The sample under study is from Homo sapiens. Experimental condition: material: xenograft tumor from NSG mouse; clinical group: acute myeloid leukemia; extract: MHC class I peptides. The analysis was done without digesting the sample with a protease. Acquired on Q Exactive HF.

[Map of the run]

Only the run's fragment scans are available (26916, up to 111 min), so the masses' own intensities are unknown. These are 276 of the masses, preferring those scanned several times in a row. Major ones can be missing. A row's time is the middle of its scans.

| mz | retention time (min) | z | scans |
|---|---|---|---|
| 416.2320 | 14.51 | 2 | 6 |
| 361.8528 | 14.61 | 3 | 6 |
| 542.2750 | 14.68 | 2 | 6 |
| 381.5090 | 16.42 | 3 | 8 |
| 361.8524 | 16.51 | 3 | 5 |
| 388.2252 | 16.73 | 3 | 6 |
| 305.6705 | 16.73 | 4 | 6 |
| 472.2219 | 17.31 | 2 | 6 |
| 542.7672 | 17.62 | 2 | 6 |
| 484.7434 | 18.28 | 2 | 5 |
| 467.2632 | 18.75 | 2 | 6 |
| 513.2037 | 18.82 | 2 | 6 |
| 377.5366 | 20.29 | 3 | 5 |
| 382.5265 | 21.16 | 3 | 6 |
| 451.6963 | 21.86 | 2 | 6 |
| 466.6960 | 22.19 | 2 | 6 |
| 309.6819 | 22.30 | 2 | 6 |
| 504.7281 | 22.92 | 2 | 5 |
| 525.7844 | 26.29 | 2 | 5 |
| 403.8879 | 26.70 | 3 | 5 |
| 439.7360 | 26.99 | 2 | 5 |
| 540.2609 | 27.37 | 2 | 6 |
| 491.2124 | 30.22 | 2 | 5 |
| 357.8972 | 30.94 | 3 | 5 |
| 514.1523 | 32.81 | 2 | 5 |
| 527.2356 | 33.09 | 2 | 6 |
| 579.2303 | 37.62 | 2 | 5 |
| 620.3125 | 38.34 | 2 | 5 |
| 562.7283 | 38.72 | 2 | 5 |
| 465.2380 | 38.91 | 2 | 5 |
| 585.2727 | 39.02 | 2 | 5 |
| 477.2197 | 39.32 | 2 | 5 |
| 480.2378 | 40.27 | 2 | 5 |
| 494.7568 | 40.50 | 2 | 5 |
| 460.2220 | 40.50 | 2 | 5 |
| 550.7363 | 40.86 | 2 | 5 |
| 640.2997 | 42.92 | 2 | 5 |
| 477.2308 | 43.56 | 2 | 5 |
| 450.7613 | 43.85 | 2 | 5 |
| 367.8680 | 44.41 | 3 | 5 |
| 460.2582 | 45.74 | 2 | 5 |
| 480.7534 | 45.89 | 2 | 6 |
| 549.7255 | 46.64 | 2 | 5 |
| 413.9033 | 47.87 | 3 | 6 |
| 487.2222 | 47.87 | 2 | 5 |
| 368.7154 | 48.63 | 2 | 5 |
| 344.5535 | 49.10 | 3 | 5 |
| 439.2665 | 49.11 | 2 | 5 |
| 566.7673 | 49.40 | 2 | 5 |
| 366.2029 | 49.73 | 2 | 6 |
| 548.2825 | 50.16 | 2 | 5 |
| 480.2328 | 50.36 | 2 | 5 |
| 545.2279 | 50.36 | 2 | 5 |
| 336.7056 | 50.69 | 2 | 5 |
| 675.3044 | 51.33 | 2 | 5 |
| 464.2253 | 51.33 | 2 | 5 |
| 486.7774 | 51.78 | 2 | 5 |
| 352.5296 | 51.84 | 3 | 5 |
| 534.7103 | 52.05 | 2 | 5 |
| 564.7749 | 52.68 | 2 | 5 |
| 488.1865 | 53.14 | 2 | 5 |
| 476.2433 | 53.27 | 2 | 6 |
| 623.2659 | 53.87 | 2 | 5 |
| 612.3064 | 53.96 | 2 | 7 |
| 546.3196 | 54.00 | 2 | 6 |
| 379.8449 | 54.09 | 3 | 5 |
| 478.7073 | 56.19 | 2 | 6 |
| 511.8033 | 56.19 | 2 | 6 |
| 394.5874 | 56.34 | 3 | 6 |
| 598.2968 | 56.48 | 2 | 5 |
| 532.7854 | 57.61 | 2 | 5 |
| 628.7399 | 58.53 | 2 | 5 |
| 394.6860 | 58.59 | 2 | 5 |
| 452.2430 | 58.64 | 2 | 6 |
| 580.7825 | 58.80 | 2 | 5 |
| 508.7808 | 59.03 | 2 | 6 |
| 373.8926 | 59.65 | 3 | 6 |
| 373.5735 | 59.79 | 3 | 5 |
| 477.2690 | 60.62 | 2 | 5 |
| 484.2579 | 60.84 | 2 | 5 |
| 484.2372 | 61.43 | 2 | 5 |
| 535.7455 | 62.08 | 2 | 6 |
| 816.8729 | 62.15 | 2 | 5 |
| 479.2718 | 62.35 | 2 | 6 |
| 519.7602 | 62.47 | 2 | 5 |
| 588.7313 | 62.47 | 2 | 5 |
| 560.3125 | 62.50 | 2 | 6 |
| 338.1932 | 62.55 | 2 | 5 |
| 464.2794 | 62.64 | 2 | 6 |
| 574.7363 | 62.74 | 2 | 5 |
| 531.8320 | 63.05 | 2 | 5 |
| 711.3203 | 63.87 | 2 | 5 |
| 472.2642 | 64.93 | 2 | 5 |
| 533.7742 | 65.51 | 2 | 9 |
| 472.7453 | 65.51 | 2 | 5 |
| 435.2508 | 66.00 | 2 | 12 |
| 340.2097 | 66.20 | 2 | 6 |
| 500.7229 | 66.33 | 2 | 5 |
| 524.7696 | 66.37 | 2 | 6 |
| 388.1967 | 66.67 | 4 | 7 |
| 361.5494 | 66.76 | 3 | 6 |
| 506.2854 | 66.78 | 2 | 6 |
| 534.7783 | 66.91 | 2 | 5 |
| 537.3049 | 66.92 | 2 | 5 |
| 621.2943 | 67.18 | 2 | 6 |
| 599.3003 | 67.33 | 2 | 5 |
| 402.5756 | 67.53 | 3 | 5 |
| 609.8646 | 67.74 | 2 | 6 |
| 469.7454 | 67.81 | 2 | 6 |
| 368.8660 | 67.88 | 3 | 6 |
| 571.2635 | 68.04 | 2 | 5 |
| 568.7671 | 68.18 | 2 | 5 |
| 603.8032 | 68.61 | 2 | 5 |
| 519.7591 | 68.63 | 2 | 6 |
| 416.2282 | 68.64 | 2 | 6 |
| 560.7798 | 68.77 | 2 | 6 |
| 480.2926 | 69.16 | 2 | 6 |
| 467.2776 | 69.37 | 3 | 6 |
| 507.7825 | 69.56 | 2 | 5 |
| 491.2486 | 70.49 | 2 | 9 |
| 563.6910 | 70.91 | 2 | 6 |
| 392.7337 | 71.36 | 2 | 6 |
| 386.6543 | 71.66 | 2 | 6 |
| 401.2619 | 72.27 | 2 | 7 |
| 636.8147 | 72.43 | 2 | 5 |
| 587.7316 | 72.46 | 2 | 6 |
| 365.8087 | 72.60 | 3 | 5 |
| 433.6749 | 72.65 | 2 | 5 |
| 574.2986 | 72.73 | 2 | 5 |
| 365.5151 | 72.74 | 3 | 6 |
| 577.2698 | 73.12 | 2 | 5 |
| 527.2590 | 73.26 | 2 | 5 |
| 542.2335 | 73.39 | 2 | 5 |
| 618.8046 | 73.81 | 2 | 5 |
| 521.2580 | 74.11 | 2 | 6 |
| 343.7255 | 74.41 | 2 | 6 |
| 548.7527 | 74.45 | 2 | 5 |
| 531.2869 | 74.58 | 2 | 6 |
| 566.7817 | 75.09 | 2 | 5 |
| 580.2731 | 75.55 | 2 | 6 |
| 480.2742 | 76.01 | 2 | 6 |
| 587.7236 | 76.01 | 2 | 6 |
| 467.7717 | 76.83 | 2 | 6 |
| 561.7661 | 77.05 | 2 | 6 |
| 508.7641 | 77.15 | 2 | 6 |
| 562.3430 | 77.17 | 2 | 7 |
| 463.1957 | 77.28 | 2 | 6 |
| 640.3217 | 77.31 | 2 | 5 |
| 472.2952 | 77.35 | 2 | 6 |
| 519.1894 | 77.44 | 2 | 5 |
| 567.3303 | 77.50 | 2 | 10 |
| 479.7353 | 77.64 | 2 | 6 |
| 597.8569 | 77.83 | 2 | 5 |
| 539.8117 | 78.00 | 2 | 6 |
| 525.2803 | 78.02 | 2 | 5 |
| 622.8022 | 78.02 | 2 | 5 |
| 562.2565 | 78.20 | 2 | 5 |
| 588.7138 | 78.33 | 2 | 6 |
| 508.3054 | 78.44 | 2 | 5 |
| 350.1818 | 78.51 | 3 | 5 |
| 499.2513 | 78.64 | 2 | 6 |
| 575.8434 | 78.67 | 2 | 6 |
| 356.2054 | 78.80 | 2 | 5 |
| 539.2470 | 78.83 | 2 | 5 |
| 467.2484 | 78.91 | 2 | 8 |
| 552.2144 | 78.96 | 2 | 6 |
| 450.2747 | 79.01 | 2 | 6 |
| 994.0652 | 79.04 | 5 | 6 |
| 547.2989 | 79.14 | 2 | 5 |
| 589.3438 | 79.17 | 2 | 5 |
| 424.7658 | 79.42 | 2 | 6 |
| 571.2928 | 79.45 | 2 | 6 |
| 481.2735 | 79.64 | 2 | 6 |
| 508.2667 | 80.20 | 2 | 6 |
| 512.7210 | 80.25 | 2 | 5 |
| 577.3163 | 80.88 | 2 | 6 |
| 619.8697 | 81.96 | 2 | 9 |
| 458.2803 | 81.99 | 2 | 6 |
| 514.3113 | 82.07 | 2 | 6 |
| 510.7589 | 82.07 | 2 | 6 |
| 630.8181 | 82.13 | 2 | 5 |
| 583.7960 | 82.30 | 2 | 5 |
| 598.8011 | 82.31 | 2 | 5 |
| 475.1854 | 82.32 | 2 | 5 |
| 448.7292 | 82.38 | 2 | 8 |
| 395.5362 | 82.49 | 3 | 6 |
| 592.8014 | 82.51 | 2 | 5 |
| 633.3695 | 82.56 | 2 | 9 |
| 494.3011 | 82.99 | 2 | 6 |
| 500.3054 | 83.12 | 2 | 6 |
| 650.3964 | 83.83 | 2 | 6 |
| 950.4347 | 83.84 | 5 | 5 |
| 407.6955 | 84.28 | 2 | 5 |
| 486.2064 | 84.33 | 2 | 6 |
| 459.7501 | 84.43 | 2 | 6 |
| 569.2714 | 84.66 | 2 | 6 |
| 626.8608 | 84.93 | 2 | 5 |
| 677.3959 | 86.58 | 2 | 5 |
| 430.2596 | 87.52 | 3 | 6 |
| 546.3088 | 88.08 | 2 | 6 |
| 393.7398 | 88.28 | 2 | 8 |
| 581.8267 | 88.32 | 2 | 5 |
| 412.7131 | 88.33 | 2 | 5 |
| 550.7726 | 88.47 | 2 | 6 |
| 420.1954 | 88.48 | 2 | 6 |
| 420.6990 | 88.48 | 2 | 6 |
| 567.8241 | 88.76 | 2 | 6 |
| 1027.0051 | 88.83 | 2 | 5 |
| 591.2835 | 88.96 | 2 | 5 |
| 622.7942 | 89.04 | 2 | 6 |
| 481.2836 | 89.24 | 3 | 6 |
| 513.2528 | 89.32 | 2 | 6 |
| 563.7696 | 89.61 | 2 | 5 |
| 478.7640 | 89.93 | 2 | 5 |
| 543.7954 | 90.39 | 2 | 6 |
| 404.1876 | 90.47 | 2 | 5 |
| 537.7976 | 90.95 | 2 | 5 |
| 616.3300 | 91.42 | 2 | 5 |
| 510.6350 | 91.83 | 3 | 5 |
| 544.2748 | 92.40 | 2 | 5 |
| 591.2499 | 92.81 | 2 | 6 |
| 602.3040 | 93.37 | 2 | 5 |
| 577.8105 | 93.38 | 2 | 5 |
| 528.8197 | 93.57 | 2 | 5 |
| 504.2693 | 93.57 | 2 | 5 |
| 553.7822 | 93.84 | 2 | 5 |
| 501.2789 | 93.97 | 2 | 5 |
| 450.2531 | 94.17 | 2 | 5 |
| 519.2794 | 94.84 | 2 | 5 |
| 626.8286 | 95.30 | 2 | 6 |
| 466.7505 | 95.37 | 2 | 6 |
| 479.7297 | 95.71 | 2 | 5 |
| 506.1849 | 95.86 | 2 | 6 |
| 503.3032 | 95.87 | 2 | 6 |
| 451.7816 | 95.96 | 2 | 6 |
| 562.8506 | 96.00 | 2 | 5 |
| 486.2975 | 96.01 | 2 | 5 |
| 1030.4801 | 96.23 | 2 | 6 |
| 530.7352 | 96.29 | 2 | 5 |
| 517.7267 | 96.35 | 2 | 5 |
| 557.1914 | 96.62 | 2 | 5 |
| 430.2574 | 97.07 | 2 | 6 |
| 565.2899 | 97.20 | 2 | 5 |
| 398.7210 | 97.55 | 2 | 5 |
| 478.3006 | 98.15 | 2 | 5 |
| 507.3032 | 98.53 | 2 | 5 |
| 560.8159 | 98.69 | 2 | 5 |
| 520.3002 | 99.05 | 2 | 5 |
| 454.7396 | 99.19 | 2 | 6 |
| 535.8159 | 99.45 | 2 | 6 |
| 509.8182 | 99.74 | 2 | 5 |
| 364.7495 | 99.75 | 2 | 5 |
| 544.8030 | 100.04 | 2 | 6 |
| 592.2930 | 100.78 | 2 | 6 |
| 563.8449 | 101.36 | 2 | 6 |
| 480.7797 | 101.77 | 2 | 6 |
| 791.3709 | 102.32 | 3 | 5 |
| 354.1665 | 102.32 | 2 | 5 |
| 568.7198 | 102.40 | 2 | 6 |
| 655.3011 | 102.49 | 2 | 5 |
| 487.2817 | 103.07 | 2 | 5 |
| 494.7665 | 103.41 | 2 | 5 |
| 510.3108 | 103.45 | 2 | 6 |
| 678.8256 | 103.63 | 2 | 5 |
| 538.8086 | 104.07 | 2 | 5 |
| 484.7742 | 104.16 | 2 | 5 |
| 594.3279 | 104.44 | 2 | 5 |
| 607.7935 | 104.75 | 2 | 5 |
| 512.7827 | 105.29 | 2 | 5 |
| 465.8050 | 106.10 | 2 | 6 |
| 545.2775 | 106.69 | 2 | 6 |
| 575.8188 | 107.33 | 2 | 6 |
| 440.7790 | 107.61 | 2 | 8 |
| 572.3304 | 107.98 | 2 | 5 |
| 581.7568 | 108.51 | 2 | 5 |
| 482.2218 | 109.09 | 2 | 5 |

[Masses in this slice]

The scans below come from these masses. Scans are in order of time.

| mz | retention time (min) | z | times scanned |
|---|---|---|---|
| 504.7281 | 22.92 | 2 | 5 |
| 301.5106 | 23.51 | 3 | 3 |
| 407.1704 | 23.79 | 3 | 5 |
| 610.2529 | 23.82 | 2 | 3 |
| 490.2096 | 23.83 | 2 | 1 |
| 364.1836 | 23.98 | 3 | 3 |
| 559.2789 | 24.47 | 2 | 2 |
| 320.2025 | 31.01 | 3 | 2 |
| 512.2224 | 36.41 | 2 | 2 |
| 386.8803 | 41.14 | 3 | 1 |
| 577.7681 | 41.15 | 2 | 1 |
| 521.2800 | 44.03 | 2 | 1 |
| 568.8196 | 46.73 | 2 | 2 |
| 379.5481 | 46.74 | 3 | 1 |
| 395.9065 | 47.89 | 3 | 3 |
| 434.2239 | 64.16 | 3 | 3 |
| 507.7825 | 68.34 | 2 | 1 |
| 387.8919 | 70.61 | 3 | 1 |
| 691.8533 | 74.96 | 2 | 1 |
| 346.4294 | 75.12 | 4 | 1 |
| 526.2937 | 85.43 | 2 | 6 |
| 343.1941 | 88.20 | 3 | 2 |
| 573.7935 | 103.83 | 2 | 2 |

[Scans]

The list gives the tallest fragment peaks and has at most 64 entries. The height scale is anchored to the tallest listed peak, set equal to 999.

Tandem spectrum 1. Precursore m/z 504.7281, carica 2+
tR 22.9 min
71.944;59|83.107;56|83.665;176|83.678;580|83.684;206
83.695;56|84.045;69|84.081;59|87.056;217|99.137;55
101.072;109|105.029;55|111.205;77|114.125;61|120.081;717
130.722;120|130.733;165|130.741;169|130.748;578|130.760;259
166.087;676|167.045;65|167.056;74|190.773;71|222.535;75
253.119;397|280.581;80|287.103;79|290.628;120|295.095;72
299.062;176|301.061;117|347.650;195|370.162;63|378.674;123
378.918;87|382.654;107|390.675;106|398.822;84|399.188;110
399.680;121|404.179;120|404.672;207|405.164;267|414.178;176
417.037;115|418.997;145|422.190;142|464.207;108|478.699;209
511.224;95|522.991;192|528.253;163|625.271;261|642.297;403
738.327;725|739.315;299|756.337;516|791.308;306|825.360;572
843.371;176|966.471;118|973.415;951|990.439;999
Peak labels:
y1 166.087
y2 253.119
b5 528.253
b6 642.297
b7 756.337
b7(2+) 378.674
b8 843.371
b8(2+) 422.190
b5-NH3 511.224
b6-NH3 625.271
b7-H2O 738.327
b7-NH3 739.315
b7-NH3(2+) 370.162
b8-H2O 825.360
a1 101.072
imm E-H2O 84.045
imm N 87.056
imm F 120.081
Match: QERGGNNSF [confident, 99%]

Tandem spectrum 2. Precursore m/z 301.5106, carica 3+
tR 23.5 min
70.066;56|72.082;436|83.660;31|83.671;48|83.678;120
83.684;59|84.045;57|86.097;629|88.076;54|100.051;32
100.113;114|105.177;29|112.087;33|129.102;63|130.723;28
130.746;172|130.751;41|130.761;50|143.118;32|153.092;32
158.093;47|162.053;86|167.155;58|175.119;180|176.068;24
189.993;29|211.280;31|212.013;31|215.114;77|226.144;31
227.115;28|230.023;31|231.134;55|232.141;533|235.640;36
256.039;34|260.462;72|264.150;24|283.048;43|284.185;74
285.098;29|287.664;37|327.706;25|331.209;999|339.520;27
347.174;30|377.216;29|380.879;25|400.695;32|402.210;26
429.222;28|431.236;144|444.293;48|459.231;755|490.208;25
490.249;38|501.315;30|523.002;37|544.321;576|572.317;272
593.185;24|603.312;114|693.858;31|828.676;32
Peak labels:
y1 175.119
y2 232.141
y3 331.209
y4 444.293
y5 501.315
b3(2+) 158.093
b4 402.210
b5 459.231
b6 572.317
y2-NH3 215.114
b2-NH3 227.115
a5 431.236
a6 544.321
imm V 72.082
imm L/I 86.097
imm R-NH3 112.087
Match: SRASGLVGR [confident, 99%]

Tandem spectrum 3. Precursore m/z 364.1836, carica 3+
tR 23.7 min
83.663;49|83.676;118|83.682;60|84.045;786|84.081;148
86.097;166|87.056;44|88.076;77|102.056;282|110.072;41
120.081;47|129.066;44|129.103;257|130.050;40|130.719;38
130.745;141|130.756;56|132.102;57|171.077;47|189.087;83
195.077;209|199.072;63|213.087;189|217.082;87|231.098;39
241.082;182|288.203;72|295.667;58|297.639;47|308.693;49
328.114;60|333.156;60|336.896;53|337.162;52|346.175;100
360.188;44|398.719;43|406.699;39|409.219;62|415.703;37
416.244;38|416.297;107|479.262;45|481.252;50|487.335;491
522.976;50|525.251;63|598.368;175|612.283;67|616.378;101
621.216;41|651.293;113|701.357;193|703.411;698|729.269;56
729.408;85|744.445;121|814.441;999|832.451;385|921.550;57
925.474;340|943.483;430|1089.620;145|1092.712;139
Peak labels:
y1 132.102
y2 288.203
y3 416.297
y4 487.335
y5 616.378
y5(2+) 308.693
y6 703.411
y7 832.451
y8(2+) 481.252
y5-H2O 598.368
y7-H2O 814.441
y8-H2O 943.483
b2-H2O 241.082
a1 102.056
a2 231.098
int(ES-CO) 189.087
int(ES-H2O) 199.072
int(ES) 217.082
imm E-H2O 84.045
imm K-NH3 84.081
imm L/I 86.097
Match: EEESEAKRL [fairly confident, 90%] or EESEEAKRL [doubtful, 5%]
More than one peptide fits the precursor and some of the fragments.

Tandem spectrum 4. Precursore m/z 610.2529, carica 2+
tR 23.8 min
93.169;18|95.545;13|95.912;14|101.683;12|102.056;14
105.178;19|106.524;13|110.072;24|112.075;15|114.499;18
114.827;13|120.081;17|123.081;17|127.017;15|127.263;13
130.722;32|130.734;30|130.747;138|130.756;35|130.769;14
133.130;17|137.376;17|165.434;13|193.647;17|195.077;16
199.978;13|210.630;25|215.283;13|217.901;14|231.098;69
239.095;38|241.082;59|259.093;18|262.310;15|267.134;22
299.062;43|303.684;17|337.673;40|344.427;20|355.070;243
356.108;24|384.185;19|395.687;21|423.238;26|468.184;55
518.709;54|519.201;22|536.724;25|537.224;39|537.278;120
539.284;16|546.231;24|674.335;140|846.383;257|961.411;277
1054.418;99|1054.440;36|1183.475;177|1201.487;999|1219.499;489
Peak labels:
y2 267.134
y3 423.238
y4 537.278
y5 674.335
y5(2+) 337.673
y7 846.383
y8 961.411
b2 259.093
b9 1054.418
y9-H2O(2+) 536.724
y9-NH3(2+) 537.224
b2-H2O 241.082
b3-H2O 356.108
b8-H2O(2+) 468.184
b9-H2O(2+) 518.709
b9-NH3(2+) 519.201
a1 102.056
a2 231.098
precursor 1219.499
imm H 110.072
imm F 120.081
Match: EEDGDHNRTF [confident, 99%]

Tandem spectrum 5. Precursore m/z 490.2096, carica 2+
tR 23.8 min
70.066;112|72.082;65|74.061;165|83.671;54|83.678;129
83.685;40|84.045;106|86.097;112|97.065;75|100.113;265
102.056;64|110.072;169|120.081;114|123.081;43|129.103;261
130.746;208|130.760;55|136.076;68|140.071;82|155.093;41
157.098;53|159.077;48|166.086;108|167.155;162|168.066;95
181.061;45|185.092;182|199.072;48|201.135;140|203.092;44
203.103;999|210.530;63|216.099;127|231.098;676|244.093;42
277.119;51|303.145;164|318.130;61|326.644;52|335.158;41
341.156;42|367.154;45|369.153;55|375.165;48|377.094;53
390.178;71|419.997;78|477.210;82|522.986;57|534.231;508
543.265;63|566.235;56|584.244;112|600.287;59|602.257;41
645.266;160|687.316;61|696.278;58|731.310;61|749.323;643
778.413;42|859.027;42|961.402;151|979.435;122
Peak labels:
y1 166.086
y2 303.145
y3 390.178
y4 477.210
y5 534.231
y7 749.323
y7(2+) 375.165
b2 231.098
b3 318.130
y6-NH3 645.266
y7-H2O 731.310
a1 74.061
a2 203.103
int(SQ) 216.099
int(GSSH) 369.153
imm E-H2O 84.045
imm E 102.056
imm H 110.072
imm F 120.081
Match: TESQGSSHF [confident, 99%]

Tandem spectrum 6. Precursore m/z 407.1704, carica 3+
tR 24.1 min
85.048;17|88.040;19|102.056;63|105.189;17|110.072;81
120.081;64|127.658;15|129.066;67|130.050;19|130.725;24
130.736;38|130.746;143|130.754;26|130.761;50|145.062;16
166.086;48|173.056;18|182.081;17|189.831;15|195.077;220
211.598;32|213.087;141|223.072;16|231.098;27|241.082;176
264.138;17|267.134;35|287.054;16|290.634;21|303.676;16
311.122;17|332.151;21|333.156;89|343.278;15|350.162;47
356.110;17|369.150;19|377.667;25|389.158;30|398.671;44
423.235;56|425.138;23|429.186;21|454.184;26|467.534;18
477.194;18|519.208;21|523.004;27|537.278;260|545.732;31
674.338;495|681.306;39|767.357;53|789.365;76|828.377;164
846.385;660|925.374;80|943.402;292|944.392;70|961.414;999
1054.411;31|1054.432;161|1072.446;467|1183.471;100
The same neutral mass as scan 4, in a different charge state and at about the same time. Shared peaks include scan 4's b9, y2, y3, y4, y5, y7 and y8.
Peak labels:
y1 166.086
y2 267.134
y3 423.235
y4 537.278
y5 674.338
y6 789.365
y7 846.385
y8 961.414
y9(2+) 545.732
b8(2+) 477.194
b9 1054.411
y7-H2O 828.377
y8-H2O 943.402
y8-NH3 944.392
y9-H2O 1072.446
b2-H2O 241.082
b3-H2O 356.110
a1 102.056
a2 231.098
int(DG-CO) 145.062
int(DG) 173.056
int(DGDH) 425.138
imm D 88.040
imm H 110.072
imm F 120.081
Match: EEDGDHNRTF [confident, 99%]

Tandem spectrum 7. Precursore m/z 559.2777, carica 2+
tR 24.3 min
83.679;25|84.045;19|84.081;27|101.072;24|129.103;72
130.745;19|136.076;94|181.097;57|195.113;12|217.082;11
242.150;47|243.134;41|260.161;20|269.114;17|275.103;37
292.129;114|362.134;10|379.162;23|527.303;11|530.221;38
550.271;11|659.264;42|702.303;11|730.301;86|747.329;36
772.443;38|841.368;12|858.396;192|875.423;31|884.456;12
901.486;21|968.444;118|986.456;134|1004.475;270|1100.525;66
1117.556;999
Peak labels:
y2 260.161
b4 530.221
b5 659.264
b6 730.301
b7 858.396
b8 986.456
y2-H2O 242.150
y2-NH3 243.134
b7-NH3 841.368
b8-H2O 968.444
a6 702.303
precursor-H2O(2+) 550.271
precursor 1117.556
imm E-H2O 84.045
imm K-NH3 84.081
imm Q 101.072
Match: REEDEAKQL [confident, 99%]

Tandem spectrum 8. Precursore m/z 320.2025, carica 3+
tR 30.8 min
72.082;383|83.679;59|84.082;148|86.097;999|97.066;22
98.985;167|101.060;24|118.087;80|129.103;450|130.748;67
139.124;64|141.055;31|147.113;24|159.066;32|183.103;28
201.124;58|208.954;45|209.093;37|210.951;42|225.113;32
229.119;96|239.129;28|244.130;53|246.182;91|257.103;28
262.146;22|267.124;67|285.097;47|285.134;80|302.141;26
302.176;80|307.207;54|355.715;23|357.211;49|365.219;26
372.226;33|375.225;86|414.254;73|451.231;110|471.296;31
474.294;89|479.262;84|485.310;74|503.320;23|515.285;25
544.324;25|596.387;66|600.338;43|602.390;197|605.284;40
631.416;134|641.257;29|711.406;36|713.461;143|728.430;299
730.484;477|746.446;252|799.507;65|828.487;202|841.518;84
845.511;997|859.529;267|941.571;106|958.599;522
Peak labels:
y1 118.087
y2 246.182
y3 375.225
y4 474.294
y5 602.390
y6 730.484
y7 845.511
b2 229.119
b3 357.211
b4 485.310
b7 841.518
y6-NH3 713.461
y7-NH3 828.487
y7-H2O(2+) 414.254
a2 201.124
precursor 958.599
int(DK) 244.130
int(DKK) 372.226
int(DKKV) 471.296
imm V 72.082
imm K-NH3 84.082
imm L/I 86.097
Match: LDKKVEKV [leaning, 65%] or KDLVKEKV [doubtful, 35%]
More than one peptide fits the precursor and some of the fragments.

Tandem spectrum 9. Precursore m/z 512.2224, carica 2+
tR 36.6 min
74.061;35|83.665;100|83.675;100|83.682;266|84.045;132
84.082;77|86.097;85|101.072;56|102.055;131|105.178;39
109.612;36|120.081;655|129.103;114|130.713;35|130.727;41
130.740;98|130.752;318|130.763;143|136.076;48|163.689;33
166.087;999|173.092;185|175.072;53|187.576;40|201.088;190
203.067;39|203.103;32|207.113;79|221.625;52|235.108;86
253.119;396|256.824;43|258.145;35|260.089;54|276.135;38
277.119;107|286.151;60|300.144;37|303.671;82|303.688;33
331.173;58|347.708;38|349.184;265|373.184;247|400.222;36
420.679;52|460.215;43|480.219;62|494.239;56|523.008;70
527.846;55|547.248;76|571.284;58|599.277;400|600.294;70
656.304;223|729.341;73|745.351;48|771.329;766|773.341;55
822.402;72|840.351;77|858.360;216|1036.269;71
Peak labels:
y1 166.087
y2 253.119
b2 286.151
b3 373.184
b5 599.277
b5(2+) 300.144
b6 656.304
b7 771.329
b8 858.360
y2-H2O 235.108
b8-H2O 840.351
b8-H2O(2+) 420.679
a5 571.284
int(DS-CO) 175.072
int(DS) 203.067
int(GDS) 260.089
imm E-H2O 84.045
imm E 102.055
imm F 120.081
Match: RESPEGDSF [confident, 99%]

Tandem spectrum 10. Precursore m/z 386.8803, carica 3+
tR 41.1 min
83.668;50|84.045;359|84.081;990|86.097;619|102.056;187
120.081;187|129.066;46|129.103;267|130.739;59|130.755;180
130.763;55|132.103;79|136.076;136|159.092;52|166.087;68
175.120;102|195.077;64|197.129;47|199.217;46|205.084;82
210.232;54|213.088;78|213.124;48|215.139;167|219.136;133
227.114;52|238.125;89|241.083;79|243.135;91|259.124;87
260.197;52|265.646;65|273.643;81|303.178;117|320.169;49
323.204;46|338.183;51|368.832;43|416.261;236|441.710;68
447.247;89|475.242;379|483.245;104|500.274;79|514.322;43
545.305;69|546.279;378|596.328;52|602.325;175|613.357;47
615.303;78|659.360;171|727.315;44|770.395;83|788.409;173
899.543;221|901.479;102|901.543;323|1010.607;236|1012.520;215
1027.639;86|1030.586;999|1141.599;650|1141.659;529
Peak labels:
y2 338.183
y3 475.242
y3(2+) 238.125
y4 546.279
y4(2+) 273.643
y5 659.360
y6 788.409
b4 500.274
b5 613.357
y6-H2O 770.395
y8-H2O 1012.520
b4-NH3 483.245
b5-NH3 596.328
imm E-H2O 84.045
imm K-NH3 84.081
imm L/I 86.097
imm E 102.056
imm Y 136.076
Match: KELELAHRY [confident, 99%]

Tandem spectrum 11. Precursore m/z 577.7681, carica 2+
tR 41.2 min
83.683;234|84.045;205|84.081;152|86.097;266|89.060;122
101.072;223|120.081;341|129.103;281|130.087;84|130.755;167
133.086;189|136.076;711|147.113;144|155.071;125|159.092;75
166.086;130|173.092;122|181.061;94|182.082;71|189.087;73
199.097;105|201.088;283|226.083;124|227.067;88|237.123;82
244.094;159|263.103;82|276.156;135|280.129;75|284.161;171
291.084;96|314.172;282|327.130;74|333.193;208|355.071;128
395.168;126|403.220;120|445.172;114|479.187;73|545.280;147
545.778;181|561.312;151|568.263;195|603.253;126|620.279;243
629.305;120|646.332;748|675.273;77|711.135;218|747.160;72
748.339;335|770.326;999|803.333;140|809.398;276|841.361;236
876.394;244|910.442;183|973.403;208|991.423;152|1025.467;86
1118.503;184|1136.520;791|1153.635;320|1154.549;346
Peak labels:
y7 770.326
y8 841.361
b2 201.088
b3 314.172
a2 173.092
imm E-H2O 84.045
imm L/I 86.097
Match: AELAPNASNHM [fairly confident, 90%]

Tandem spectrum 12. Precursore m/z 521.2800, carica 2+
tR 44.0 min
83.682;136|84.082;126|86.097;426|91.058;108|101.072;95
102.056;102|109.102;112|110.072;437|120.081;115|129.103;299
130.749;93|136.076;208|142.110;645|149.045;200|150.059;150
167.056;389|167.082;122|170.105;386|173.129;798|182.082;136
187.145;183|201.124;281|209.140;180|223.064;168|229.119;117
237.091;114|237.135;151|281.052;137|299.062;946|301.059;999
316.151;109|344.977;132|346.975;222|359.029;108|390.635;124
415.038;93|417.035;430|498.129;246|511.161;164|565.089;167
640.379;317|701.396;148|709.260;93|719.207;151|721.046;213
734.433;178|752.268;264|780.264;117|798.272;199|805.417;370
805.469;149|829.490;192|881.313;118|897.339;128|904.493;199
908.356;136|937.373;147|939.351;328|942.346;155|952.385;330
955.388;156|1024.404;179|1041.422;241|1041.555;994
Peak labels:
y1 150.059
y2 237.091
y8 904.493
b2 237.135
b6 734.433
b7 805.469
a2 209.140
precursor 1041.555
imm L/I 86.097
imm E 102.056
imm H 110.072
Match: HVIREVASM [confident, 99%]

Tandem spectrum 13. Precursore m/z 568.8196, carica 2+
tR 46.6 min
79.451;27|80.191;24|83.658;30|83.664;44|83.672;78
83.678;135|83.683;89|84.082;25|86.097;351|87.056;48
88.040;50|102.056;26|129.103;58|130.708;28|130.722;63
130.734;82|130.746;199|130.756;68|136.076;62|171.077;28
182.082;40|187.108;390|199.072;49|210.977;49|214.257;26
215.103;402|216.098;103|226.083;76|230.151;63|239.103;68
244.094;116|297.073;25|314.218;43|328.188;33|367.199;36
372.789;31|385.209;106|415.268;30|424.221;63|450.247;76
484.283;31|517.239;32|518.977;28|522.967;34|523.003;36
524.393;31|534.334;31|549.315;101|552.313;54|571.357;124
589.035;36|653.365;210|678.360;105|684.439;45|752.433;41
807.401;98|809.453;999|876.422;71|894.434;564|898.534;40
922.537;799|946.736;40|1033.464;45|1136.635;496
Peak labels:
y1 182.082
y2 239.103
y3 367.199
y4 424.221
y5 552.313
y6 653.365
y7 752.433
y8 809.453
y9 922.537
b2 215.103
b3 328.188
b4 385.209
b5 484.283
b9 898.534
a1 88.040
a2 187.108
precursor 1136.635
int(TK) 230.151
int(KGK) 314.218
int(TKGK) 415.268
imm K-NH3 84.082
imm L/I 86.097
imm Y 136.076
Match: DVIGVTKGKGY [confident, 99%]
Likely interfering peptide: NESEEVRQF, charge 2, m/z 569.26; its peaks: b2 244.094, y3 450.247, y4 549.315, y5 678.360, y6 807.401, y7 894.434

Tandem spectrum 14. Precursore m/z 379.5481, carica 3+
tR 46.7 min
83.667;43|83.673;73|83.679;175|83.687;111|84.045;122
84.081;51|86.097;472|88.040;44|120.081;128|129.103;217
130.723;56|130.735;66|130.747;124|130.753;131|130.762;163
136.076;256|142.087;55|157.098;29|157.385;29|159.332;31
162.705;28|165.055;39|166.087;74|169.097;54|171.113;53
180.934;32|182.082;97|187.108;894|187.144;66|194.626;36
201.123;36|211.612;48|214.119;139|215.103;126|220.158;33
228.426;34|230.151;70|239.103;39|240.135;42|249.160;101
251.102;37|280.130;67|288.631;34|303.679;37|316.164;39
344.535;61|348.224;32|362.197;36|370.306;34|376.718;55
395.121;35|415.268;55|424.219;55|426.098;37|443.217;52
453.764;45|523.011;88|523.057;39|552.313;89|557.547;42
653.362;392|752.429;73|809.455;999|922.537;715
Same neutral mass as scan 13, in a different charge state and at about the same time. Shared peaks include scan 13's y1, y2, y4, y5, y6, y7, y8 and y9.
Peak labels:
y1 182.082
y2 239.103
y4 424.219
y5 552.313
y6 653.362
y7 752.429
y7(2+) 376.718
y8 809.455
y9 922.537
b2 215.103
a1 88.040
a2 187.108
int(GV-CO) 129.103
int(GV) 157.098
int(IG) 171.113
int(VT) 201.123
int(TK) 230.151
int(TKGK) 415.268
imm K-NH3 84.081
imm L/I 86.097
imm Y 136.076
Match: DVIGVTKGKGY [confident, 99%]

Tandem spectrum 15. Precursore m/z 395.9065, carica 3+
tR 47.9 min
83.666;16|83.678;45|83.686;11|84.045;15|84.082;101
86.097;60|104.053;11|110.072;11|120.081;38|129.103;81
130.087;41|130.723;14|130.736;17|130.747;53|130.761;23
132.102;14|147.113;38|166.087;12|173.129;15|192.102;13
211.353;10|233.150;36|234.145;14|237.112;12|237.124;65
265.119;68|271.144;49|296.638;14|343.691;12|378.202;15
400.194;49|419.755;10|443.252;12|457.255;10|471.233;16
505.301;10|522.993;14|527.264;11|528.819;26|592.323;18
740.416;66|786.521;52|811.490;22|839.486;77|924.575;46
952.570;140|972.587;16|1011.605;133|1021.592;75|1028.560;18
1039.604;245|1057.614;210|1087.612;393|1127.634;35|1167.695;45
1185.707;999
Peak labels:
y1 147.113
y2 234.145
y7 786.521
y9 972.587
b4 400.194
b5 471.233
b7 740.416
b8 839.486
b9 952.570
b10 1039.604
y1-H2O 129.103
y1-NH3 130.087
b10-H2O 1021.592
a8 811.490
a9 924.575
a10 1011.605
precursor 1185.707
imm K-NH3 84.082
imm L/I 86.097
Match: GRADALRVLSK [confident, 99%]

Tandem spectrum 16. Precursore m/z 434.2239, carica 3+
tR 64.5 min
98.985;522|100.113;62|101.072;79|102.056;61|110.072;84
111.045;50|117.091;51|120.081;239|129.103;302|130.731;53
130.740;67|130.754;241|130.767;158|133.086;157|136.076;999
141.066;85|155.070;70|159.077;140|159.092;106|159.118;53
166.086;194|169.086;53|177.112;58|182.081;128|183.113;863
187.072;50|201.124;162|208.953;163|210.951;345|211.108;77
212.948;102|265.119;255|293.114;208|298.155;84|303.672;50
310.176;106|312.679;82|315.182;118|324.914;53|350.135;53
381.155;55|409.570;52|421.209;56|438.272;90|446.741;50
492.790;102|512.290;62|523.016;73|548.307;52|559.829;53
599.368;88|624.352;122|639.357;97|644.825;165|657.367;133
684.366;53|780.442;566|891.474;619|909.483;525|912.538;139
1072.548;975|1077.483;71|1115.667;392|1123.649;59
Peak labels:
y1 182.081
y2 310.176
y3 438.272
y4 624.352
y4(2+) 312.679
y6 780.442
y7 909.483
y8 1072.548
y7-H2O 891.474
b2-H2O 211.108
a1 102.056
a2 201.124
int(EG-CO) 159.077
int(EG) 187.072
int(YE-CO) 265.119
int(YE) 293.114
int(WK) 315.182
int(YEG) 350.135
imm Y 136.076
imm W 159.092
Match: EVYEGVWKKY [confident, 99%]

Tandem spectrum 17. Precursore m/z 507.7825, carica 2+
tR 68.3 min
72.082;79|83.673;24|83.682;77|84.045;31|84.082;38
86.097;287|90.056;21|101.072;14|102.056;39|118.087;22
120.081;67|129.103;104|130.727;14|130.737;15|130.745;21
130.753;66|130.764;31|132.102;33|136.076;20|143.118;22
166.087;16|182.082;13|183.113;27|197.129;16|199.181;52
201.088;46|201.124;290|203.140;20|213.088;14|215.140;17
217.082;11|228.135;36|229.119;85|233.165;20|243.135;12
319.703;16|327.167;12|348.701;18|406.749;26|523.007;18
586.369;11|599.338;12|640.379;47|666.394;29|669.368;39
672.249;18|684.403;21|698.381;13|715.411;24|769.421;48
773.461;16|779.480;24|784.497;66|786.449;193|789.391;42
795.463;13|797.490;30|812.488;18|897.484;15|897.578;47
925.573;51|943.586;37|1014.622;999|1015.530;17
Peak labels:
y1 118.087
y5 586.369
y6 715.411
y7 786.449
b2 229.119
b6 698.381
b7 769.421
b8 897.484
y2-H2O 228.135
a2 201.124
imm V 72.082
imm E-H2O 84.045
imm L/I 86.097
imm Q 101.072
imm E 102.056
Match: DIAERIAQV [confident, 99%]

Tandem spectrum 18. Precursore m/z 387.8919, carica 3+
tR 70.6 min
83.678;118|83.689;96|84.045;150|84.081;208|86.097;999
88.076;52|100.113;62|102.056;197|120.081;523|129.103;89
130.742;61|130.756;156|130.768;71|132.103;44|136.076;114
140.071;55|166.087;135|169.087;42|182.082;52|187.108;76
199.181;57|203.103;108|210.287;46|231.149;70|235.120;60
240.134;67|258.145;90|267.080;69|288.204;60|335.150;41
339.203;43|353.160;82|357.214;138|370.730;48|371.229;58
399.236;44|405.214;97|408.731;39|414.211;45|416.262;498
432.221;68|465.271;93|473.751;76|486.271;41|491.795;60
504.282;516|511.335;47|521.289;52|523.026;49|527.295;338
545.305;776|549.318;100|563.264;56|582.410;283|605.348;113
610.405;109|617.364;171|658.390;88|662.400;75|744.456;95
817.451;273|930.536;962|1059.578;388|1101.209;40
Peak labels:
y1 132.103
y2 288.204
y3 416.262
y4 545.305
y5 658.390
b2 258.145
b3 357.214
b4 504.282
b5 617.364
y3-NH3 399.236
y4-H2O 527.295
b2-H2O 240.134
b3-H2O 339.203
b4-H2O 486.271
int(EQR) 414.211
imm E-H2O 84.045
imm K-NH3 84.081
imm L/I 86.097
imm E 102.056
imm F 120.081
Match: KEVFLEQRL [confident, 99%]

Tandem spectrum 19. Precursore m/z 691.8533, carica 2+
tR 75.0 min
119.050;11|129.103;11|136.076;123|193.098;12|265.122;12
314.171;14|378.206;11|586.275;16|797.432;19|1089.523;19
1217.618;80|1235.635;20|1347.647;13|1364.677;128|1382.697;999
Peak labels:
y6 797.432
b4 586.275
b8 1089.523
b9 1217.618
precursor 1382.697
Match: QRWDEAFRKF [fairly confident, 90%]

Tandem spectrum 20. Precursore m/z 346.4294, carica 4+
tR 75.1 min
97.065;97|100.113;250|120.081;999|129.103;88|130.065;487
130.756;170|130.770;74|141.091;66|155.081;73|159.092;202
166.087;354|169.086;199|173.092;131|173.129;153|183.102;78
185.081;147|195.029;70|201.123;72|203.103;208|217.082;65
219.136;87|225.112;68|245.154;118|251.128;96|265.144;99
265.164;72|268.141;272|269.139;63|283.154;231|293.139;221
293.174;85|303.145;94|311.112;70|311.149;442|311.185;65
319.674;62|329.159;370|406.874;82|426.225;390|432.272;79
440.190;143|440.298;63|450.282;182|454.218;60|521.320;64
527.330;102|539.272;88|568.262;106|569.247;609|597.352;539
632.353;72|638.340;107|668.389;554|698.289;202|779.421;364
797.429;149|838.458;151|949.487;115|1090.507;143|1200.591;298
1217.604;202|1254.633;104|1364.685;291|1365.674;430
Peak labels:
y1 166.087
y3 450.282
y4 597.352
y5 668.389
y6 797.429
y9 1254.633
b9 1217.604
y3-H2O 432.272
y6-H2O 779.421
b2-NH3 268.141
b3-NH3 454.218
b4-H2O 568.262
b4-NH3 569.247
b5-NH3 698.289
b9-NH3 1200.591
imm F 120.081
imm W 159.092
Match: QRWDEAFRKF [confident, 99%]

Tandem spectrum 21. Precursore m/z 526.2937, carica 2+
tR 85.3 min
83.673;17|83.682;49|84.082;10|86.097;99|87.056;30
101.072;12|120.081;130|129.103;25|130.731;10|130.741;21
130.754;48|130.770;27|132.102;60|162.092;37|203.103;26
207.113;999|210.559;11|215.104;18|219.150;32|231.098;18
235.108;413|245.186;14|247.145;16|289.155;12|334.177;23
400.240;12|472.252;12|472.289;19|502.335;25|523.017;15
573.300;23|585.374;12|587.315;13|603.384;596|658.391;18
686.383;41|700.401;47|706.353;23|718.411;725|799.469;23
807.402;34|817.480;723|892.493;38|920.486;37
Peak labels:
y1 132.102
y2 245.186
y4 502.335
y5 603.384
y6 718.411
y7 817.480
b2 235.108
b3 334.177
b6 706.353
b7 807.402
b8 920.486
y5-H2O 585.374
y6-H2O 700.401
y7-H2O 799.469
y7-H2O(2+) 400.240
a2 207.113
a8 892.493
int(VD) 215.104
int(FV-CO) 219.150
int(FV) 247.145
int(VDTR) 472.252
int(TRTL) 472.289
imm L/I 86.097
imm F 120.081
Match: SFVDTRTLL [confident, 99%]

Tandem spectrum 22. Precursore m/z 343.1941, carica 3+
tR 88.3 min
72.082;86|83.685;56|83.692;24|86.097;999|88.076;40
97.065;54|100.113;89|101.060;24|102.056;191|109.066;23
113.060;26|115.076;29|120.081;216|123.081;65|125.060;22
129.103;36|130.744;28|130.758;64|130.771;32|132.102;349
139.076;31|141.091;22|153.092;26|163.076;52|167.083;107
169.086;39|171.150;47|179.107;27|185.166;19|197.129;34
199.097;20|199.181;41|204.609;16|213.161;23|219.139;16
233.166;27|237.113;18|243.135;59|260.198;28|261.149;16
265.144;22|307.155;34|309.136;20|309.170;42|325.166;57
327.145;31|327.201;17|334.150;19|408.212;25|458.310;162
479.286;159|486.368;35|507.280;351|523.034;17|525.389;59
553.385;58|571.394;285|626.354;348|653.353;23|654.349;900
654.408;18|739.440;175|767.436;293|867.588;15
Peak labels:
y1 132.102
y2 261.149
b4 408.212
b4(2+) 204.609
b5 507.280
b6 654.349
b7 767.436
y2-H2O 243.135
a5 479.286
a6 626.354
a7 739.440
imm V 72.082
imm L/I 86.097
imm E 102.056
imm F 120.081
Match: GRHGVFLEL [confident, 99%]

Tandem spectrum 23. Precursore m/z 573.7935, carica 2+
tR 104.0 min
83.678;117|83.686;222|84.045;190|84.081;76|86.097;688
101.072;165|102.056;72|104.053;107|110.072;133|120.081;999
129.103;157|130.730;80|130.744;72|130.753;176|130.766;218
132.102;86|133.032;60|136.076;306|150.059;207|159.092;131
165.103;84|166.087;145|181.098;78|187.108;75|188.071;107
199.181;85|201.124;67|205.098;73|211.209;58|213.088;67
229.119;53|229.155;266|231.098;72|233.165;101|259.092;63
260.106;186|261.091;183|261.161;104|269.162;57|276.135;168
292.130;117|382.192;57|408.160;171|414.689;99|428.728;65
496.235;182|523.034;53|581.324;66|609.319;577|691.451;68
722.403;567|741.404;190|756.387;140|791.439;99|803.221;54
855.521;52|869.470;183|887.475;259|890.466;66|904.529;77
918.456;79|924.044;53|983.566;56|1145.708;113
Peak labels:
y1 150.059
b3 382.192
b4 496.235
b5 609.319
b6 722.403
b7 869.470
y2-H2O 260.106
y2-NH3 261.091
y3-NH3 408.160
a5 581.324
int(IF-CO) 233.165
int(IF) 261.161
int(FQ) 276.135
imm Q-NH3 84.045
imm L/I 86.097
imm Q 101.072
imm M 104.053
imm H 110.072
imm F 120.081
Match: IMHNLIFQM [confident, 99%]

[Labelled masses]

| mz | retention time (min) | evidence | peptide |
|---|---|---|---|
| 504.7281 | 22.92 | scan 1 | QERGGNNSF |
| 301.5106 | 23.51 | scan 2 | SRASGLVGR |
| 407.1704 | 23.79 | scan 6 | EEDGDHNRTF |
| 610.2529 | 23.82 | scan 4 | EEDGDHNRTF |
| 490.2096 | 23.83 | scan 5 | TESQGSSHF |
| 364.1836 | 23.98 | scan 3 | EEESEAKRL |
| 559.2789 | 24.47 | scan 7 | REEDEAKQL |
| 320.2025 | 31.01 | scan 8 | LDKKVEKV (uncertain) |
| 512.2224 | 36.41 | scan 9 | RESPEGDSF |
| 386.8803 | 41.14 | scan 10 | KELELAHRY |
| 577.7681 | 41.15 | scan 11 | AELAPNASNHM |
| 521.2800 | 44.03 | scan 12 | HVIREVASM |
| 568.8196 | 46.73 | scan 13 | DVIGVTKGKGY |
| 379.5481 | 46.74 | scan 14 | DVIGVTKGKGY |
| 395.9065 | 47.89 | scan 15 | GRADALRVLSK |
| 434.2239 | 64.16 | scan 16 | EVYEGVWKKY |
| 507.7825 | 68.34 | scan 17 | DIAERIAQV |
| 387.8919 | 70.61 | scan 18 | KEVFLEQRL |
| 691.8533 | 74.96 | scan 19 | QRWDEAFRKF |
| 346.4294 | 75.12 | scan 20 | QRWDEAFRKF |
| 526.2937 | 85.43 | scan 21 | SFVDTRTLL |
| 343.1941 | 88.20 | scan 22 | GRHGVFLEL |
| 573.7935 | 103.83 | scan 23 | IMHNLIFQM |